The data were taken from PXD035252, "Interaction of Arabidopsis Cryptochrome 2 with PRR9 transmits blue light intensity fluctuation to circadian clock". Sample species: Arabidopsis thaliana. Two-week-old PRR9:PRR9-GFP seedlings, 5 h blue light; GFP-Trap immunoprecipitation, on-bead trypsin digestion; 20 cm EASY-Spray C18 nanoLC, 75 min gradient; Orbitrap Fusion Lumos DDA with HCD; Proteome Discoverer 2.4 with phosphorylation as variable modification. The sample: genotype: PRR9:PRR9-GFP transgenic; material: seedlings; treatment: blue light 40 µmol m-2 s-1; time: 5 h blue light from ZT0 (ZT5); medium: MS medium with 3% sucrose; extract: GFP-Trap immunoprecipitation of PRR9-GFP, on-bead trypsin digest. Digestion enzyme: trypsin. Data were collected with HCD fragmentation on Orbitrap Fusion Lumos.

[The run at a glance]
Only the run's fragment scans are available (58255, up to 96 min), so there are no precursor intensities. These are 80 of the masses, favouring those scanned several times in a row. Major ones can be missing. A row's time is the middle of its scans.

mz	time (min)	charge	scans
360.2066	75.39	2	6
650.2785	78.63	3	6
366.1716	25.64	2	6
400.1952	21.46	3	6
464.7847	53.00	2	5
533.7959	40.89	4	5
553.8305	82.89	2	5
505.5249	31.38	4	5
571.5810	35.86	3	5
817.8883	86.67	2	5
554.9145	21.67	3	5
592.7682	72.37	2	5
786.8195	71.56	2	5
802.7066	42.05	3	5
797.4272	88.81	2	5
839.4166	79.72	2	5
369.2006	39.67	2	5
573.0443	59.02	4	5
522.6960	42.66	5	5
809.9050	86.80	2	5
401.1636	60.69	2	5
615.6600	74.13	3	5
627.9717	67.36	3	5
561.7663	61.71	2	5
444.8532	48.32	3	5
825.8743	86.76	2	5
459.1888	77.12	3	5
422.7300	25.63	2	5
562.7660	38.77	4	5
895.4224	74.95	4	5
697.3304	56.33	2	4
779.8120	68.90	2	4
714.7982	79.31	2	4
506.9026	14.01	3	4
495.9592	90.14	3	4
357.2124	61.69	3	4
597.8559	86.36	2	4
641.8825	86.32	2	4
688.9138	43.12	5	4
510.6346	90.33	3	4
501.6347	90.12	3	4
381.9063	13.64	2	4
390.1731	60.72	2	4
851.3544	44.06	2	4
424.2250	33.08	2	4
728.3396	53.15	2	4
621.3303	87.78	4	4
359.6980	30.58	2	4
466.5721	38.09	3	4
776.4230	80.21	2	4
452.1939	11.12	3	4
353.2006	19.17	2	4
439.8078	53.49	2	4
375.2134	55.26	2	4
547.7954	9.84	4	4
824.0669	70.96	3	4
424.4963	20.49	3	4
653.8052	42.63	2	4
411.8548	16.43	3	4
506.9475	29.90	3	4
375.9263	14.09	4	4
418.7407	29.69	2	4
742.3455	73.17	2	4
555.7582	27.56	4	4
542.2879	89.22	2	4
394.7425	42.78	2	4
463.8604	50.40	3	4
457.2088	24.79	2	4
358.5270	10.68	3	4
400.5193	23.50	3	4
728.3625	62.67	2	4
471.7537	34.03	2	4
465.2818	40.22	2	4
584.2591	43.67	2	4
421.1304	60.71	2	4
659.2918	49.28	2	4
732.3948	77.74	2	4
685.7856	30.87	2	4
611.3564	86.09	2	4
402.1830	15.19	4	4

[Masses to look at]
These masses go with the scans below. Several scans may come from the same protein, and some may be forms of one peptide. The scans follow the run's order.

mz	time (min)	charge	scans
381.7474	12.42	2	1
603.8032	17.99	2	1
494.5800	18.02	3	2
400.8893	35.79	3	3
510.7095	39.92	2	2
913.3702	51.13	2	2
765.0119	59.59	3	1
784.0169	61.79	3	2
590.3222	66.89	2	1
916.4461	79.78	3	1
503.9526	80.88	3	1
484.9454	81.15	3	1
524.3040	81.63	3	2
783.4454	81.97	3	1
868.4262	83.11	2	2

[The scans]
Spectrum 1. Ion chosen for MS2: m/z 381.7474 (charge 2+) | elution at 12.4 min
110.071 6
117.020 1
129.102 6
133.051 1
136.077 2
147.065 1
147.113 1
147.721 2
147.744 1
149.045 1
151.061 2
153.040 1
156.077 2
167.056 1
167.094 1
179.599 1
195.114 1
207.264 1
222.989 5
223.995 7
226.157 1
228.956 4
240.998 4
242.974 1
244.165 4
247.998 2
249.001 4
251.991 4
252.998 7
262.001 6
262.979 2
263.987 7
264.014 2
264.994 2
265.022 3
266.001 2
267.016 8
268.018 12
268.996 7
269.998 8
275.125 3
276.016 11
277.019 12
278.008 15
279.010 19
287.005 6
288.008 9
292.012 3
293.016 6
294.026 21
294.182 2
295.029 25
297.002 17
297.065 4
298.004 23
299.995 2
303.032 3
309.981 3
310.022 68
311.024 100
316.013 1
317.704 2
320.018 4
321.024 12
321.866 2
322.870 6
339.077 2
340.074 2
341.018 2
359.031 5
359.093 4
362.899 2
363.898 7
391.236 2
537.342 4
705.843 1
Annotated peaks:
y1-H2O: 129.102
y1: 147.113
b2: 226.157
y2: 244.165
y6++: 317.704
y5: 537.342
ID: KPPPVPK (0.85); alternatively another sequence or form (0.15)

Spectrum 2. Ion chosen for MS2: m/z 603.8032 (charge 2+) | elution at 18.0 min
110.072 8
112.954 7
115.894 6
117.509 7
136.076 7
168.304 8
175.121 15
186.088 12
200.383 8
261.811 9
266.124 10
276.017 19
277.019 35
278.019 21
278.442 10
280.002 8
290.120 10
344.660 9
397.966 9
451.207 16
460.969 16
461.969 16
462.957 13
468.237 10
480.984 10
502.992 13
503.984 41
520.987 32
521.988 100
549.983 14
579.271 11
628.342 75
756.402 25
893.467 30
Annotated peaks:
imm H: 110.072
y1: 175.121
b2: 186.088
b4: 451.207
b5: 579.271
y5: 628.342
y6: 756.402
y7: 893.467
ID: GQQHQPEQVR (0.99)

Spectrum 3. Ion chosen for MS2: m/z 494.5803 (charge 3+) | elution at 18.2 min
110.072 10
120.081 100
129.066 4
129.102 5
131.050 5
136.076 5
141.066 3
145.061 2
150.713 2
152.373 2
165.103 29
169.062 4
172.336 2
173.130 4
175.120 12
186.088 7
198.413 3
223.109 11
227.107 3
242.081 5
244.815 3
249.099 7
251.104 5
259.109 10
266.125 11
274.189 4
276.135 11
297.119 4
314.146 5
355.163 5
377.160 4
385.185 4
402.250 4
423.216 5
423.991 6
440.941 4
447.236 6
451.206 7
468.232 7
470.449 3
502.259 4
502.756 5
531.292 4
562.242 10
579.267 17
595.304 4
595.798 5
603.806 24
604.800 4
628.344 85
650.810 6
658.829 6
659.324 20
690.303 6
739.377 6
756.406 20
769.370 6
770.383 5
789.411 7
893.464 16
Compared with scan 2, the neutral mass is about 275.13 Da heavier. Recurring here: that scan's y1, y5, y6 and y7.
Annotated peaks:
imm H: 110.072
imm F: 120.081
y1: 175.120
QG internal: 186.088
b2-NH3: 259.109
QH internal: 266.125
y2: 274.189
b2: 276.135
QGQ internal: 314.146
b6-NH3++: 355.163
y3: 402.250
y7++: 447.236
GQQH internal: 451.206
y8-H2O++: 502.259
y8-NH3++: 502.756
y4: 531.292
y10++: 603.806
y5: 628.344
y11-H2O++: 658.829
y11-NH3++: 659.324
y6-NH3: 739.377
y6: 756.406
y7: 893.464
ID: FQGQQHQPEQVR (0.99)

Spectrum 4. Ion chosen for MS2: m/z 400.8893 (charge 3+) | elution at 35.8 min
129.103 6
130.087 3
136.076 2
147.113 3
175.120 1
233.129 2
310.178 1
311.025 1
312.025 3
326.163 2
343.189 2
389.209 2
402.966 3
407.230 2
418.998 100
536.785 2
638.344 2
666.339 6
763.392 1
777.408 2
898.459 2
Annotated peaks: none made
ID: unassigned

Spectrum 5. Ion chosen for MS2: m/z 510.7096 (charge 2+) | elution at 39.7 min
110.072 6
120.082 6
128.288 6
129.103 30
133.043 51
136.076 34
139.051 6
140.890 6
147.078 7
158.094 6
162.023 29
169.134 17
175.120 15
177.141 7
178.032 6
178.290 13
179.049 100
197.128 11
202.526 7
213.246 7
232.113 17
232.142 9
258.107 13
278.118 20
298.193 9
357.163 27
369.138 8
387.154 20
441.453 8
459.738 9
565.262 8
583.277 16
Annotated peaks:
imm C(cam): 133.043
y1: 179.049
b2: 258.107
y2: 278.118
PVC[Carbamidomethyl] internal: 357.163
b3-H2O: 369.138
b3: 387.154
b5-H2O: 565.262
b5: 583.277
ID: QEEPVC[Carbamidomethyl]VC[Carbamidomethyl] (0.99)

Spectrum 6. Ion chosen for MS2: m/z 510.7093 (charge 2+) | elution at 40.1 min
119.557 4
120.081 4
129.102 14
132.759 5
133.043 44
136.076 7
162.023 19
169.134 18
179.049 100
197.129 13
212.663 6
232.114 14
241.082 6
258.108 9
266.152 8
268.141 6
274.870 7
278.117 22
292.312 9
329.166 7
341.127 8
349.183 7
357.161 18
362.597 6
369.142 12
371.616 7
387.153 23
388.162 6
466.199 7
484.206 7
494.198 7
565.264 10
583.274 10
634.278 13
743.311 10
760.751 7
Same precursor as scan 5 and at about the same time. Recurring here: that scan's b2, b3, b5, y1 and y2.
Annotated peaks:
imm C(cam): 133.043
PV-CO internal: 169.134
y1: 179.049
PV internal: 197.129
b2-NH3: 241.082
b2: 258.108
y2: 278.117
PVC[Carbamidomethyl] internal: 357.161
b3-H2O: 369.142
b3: 387.153
b4-H2O: 466.199
b4: 484.206
b5-H2O: 565.264
b5: 583.274
y5: 634.278
b6: 743.311
ID: QEEPVC[Carbamidomethyl]VC[Carbamidomethyl] (0.99)

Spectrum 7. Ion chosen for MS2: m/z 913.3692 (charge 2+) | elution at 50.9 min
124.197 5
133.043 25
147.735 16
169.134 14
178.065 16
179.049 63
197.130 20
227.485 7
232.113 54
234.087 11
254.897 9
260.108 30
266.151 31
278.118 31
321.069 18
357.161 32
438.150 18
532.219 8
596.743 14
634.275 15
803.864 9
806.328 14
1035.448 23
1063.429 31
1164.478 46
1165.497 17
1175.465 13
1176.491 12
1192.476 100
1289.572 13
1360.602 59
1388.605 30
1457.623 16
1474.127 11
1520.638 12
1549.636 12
Against scan 5, the neutral mass is about 805.32 Da heavier. Recurring here: scan 5's y1 and y2. Moved by the same mass: that scan's b2 to 1063.429 (b8 here), b3 to 1192.476 (b9 here), b5 to 1388.605 (b11 here).
Annotated peaks:
a1: 133.043
PV-CO internal: 169.134
y1: 179.049
PV internal: 197.130
y2-H2O: 260.108
y2: 278.118
b2: 321.069
PVC[Carbamidomethyl] internal: 357.161
y3: 438.150
b8++: 532.219
b9++: 596.743
y5: 634.275
b6: 806.328
b8: 1063.429
a9: 1164.478
b9-NH3: 1175.465
b9: 1192.476
a11: 1360.602
b11: 1388.605
ID: C[Carbamidomethyl]C[Carbamidomethyl]SELRQEEPVC[Carbamidomethyl]VC[Carbamidomethyl] (0.99)

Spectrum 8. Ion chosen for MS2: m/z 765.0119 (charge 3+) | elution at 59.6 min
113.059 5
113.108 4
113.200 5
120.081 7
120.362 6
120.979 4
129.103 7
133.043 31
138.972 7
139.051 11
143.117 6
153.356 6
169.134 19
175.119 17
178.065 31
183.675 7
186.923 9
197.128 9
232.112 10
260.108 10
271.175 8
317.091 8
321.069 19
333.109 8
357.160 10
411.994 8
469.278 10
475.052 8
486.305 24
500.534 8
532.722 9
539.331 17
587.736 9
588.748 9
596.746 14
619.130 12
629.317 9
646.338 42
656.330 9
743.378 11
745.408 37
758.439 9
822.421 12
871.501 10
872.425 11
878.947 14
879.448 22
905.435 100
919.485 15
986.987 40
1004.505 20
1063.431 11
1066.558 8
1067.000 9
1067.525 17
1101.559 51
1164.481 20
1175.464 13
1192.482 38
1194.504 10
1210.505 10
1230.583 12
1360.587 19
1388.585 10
Relative to scan 7, this peptide measures about 467.29 Da heavier. Shared peaks include that scan's b2, b8, b9, b9++ and b11. Moved by the same mass: scan 7's y1 to 646.338 (y5 here), y2 to 745.408 (y6 here), y3 to 905.435 (y7 here), y5 to 1101.559 (y9 here).
Annotated peaks:
a1: 133.043
PV-CO internal: 169.134
y1: 175.119
PV internal: 197.128
VC[Carbamidomethyl]-CO internal: 232.112
VC[Carbamidomethyl] internal: 260.108
y2-NH3: 271.175
b2: 321.069
PVC[Carbamidomethyl] internal: 357.160
y4-NH3: 469.278
y4: 486.305
b9-H2O++: 587.736
b9++: 596.746
y15+++: 629.317
y5: 646.338
y6: 745.408
y14++: 878.947
y14++ 13C: 879.448
y7: 905.435
y16++: 986.987
y8: 1004.505
b8: 1063.431
y17++: 1067.000
y9: 1101.559
a9: 1164.481
b9: 1192.482
b11: 1388.585
ID: C[Carbamidomethyl]C[Carbamidomethyl]SELRQEEPVC[Carbamidomethyl]VC[Carbamidomethyl]PTLR (0.99)

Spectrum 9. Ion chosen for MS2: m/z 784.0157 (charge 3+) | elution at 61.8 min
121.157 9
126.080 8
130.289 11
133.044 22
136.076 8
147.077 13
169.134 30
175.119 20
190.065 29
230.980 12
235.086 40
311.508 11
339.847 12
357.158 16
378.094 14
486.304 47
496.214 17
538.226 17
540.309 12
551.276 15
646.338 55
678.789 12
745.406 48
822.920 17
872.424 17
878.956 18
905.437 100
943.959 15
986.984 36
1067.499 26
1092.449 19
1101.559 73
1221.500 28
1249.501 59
Relative to scan 8, this peptide measures about 57.01 Da heavier. Shared peaks include scan 8's y1, y4, y5, y6, y7, y9, y14++ and y16++. Moved by the same mass: scan 8's b9 to 1249.501.
Annotated peaks:
imm C(cam): 133.044
y1: 175.119
a1: 190.065
PVC[Carbamidomethyl] internal: 357.158
b2: 378.094
y4: 486.304
b7++: 496.214
y9++: 551.276
y5: 646.338
y6: 745.406
y14++: 878.956
y7: 905.437
y16++: 986.984
y9: 1101.559
a9: 1221.500
b9: 1249.501
ID: [Carbamidomethyl]-C[Carbamidomethyl]C[Carbamidomethyl]SELRQEEPVC[Carbamidomethyl]VC[Carbamidomethyl]PTLR (0.90)

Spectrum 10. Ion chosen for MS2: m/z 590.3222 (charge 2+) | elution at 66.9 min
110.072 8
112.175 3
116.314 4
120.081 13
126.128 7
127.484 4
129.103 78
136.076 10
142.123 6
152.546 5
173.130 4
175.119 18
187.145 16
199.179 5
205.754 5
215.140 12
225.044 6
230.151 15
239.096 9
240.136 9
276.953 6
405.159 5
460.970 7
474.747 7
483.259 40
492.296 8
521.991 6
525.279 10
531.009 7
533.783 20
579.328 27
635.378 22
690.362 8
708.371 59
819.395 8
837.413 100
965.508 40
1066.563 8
Annotated peaks:
imm F: 120.081
y1: 175.119
a2: 187.145
b2: 215.140
TK internal: 230.151
y8-NH3++: 474.747
y8++: 483.259
y4: 492.296
y9++: 533.783
y5: 579.328
y6-H2O: 690.362
y6: 708.371
y7: 837.413
y8: 965.508
y9: 1066.563
ID: LTKEESGFLR (0.99)

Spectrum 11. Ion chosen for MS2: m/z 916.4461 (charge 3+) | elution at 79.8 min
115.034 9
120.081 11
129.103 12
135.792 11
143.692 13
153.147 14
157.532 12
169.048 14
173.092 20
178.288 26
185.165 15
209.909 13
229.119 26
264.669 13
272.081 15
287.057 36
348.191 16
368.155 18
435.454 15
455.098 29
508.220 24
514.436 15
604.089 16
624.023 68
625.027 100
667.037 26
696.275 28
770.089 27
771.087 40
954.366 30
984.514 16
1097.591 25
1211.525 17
Annotated peaks:
y1-H2O: 129.103
b2: 229.119
y3: 348.191
y4: 508.220
y6: 696.275
y8: 954.366
b9: 984.514
b10: 1097.591
ID: IDIVEKGDNLVLVEQQEEGMC[Carbamidomethyl]NSK (0.90)

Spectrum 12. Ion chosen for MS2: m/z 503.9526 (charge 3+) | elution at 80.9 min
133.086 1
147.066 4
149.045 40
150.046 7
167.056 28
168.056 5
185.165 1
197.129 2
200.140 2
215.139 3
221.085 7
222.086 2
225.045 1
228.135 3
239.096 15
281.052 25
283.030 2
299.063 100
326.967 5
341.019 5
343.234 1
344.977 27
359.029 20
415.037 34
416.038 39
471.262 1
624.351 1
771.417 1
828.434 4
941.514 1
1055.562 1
Annotated peaks:
a2: 215.139
y3: 343.234
y8++: 471.262
y5: 624.351
y6: 771.417
y7: 828.434
y8: 941.514
y9: 1055.562
ID: ELVLNLGFSH[Carbamidomethyl]PVK (0.40); alternatively another sequence or form (0.60)

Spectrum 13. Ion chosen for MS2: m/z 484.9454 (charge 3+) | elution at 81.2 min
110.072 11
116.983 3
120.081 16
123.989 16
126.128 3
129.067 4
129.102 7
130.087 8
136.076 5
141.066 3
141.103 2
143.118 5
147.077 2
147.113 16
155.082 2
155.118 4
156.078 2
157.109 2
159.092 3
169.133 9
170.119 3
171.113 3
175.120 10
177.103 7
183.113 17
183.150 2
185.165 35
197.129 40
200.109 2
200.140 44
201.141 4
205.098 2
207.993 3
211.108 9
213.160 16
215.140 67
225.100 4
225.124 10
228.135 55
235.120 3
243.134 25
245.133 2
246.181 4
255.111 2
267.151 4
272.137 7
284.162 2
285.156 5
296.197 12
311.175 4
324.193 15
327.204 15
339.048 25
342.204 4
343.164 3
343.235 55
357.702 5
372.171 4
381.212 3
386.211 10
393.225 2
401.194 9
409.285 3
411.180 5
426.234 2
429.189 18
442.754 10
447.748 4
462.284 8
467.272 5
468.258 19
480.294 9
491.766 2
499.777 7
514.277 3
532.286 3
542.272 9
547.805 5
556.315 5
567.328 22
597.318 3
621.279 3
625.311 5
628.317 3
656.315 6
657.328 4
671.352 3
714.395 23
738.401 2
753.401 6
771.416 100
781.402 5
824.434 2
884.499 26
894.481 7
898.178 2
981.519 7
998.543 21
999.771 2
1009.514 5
Annotated peaks:
imm H: 110.072
imm F: 120.081
y1-H2O: 129.102
y1-NH3: 130.087
LG-CO internal: 143.118
y1: 147.113
PV-CO internal: 169.133
LG internal: 171.113
GF-CO internal: 177.103
LV-CO internal: 185.165
PV internal: 197.129
LN-CO internal: 200.140
LN-CO internal 13C: 201.141
GF internal: 205.098
LV internal: 213.160
a2: 215.140
SH internal: 225.100
b2-H2O: 225.124
LN internal: 228.135
HP internal: 235.120
b2: 243.134
y2: 246.181
NLG internal: 285.156
b3-H2O: 324.193
VLN internal: 327.204
b3: 342.204
y3: 343.235
y6++: 357.702
y7++: 386.211
GFSH internal: 429.189
y8++: 442.754
y4-H2O: 462.284
y4: 480.294
y9++: 499.777
y10-NH3++: 547.805
y10++: 556.315
y5: 567.328
y6: 714.395
y7-H2O: 753.401
y7: 771.416
y8: 884.499
y9-NH3: 981.519
y9: 998.543
ID: ELVLNLGFSHPVK (0.99)

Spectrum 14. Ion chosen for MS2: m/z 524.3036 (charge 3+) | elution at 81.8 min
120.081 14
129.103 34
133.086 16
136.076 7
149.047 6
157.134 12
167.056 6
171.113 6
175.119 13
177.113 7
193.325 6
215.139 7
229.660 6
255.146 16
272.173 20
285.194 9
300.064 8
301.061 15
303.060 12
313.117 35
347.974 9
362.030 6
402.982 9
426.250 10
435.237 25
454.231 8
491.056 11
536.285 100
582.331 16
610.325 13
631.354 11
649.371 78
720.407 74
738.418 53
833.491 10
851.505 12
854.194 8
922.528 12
Annotated peaks:
a1: 129.103
imm Y: 136.076
LG internal: 171.113
y1: 175.119
LT internal: 215.139
y2-NH3: 255.146
y2: 272.173
b2: 285.194
b8++: 426.250
y3: 435.237
y4: 536.285
y5-H2O: 631.354
y5: 649.371
y6: 720.407
b7: 738.418
y7: 833.491
b8: 851.505
ID: [Carbamidomethyl]-VKGPLGELALTYPR (0.60); alternatively another sequence or form (0.40)

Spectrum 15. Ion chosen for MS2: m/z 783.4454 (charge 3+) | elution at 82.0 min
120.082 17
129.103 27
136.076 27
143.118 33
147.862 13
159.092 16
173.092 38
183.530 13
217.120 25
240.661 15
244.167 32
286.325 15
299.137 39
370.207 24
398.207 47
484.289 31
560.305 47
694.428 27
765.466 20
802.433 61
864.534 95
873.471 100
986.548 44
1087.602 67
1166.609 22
Annotated peaks:
y1-H2O: 129.103
a1: 143.118
PSN internal: 299.137
VPSN internal: 398.207
b4: 484.289
y5: 560.305
b6: 694.428
b7: 765.466
y7: 802.433
b8: 864.534
y8: 873.471
y9: 986.548
y10: 1087.602
ID: [Carbamidomethyl]-IGKQPIAVPSNVTIALEGQDLK (0.35); alternatively another sequence or form (0.65)

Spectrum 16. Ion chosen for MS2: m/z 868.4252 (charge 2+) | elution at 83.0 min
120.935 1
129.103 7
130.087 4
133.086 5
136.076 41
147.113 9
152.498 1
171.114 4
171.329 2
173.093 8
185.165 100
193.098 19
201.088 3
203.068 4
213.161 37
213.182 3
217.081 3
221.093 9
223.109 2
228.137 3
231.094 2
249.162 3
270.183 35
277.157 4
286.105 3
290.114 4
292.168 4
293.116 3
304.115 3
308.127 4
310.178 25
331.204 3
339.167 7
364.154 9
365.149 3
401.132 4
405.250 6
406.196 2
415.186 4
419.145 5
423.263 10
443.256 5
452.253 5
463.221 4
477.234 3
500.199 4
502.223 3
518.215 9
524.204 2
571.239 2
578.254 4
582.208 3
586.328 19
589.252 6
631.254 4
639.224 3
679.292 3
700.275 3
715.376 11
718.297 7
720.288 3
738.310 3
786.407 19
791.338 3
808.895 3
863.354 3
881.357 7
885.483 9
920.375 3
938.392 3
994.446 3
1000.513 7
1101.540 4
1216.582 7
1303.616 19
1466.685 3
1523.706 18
Annotated peaks:
y1-H2O: 129.103
y1-NH3: 130.087
imm Y: 136.076
y1: 147.113
IG internal: 171.114
AE-CO internal: 173.093
a2: 185.165
GY-CO internal: 193.098
AE internal: 201.088
SD internal: 203.068
b2: 213.161
GY internal: 221.093
YI-CO internal: 249.162
b3: 270.183
YI internal: 277.157
SDT-H2O internal: 286.105
GYS-H2O internal: 290.114
y2-H2O: 292.168
EY internal: 293.116
SDT internal: 304.115
GYS internal: 308.127
y2: 310.178
AEY internal: 364.154
y3-H2O: 405.250
DVAE internal: 415.186
SDTD internal: 419.145
y3: 423.263
VAEY internal: 463.221
AEYI internal: 477.234
y4: 586.328
y5: 715.376
y6: 786.407
y7: 885.483
y8: 1000.513
y9: 1101.540
y10: 1216.582
y11: 1303.616
y12: 1466.685
y13: 1523.706
ID: VIGYSDTDVAEYIYK (0.99)

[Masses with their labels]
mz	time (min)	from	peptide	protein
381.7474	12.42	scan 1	KPPPVPK	Saposin B-type domain-containing protein (A0A5S9XX06)
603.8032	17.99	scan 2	GQQHQPEQVR	AT2S4
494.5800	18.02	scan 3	FQGQQHQPEQVR	AT2S4
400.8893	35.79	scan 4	unassigned	-
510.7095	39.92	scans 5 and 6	QEEPVC[Carbamidomethyl]VC[Carbamidomethyl]	AT2S4 (or a close relative)
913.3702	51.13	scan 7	C[Carbamidomethyl]C[Carbamidomethyl]SELRQEEPVC[Carbamidomethyl]VC[Carbamidomethyl]	AT2S4 (or a close relative)
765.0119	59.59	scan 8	C[Carbamidomethyl]C[Carbamidomethyl]SELRQEEPVC[Carbamidomethyl]VC[Carbamidomethyl]PTLR	AT2S4 (or a close relative)
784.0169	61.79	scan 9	[Carbamidomethyl]-C[Carbamidomethyl]C[Carbamidomethyl]SELRQEEPVC[Carbamidomethyl]VC[Carbamidomethyl]PTLR	AT2S4 (or a close relative)
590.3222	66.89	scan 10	LTKEESGFLR	RPL6
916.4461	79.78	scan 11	IDIVEKGDNLVLVEQQEEGMC[Carbamidomethyl]NSK	Saposin B-type domain-containing protein (A0A5S9XX06)
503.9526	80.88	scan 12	ELVLNLGFSH[Carbamidomethyl]PVK (only a guess)	RPL6, if the peptide is right
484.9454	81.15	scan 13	ELVLNLGFSHPVK	RPL6
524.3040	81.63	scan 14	[Carbamidomethyl]-VKGPLGELALTYPR (uncertain)	RPL6, if the peptide is right
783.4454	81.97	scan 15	[Carbamidomethyl]-IGKQPIAVPSNVTIALEGQDLK (only a guess)	RPL6, if the peptide is right
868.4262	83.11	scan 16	VIGYSDTDVAEYIYK	Saposin B-type domain-containing protein (A0A5S9XX06)

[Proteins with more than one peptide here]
- Scans 1, 11 and 16: 3 peptides of Saposin B-type domain-containing protein (C24_LOCUS19636, A0A5S9XX06). These scans cover residues 97-120, 131-145 and 168-174 of its 306 residues.
- Scans 2, 3, 5, 6, 7, 8 and 9: 5 peptides of 2S seed storage protein 4 (AT2S4, P15460). These scans cover residues 98-115 and 123-134 of its 166 residues. 3 of the peptides could also come from a close relative.
- Scans 10 and 13: 2 peptides of Large ribosomal subunit protein uL6c (RPL6, O23049). These scans cover residues 85-94 and 145-157 of its 223 residues. Scans 12, 14 and 15 may belong here too.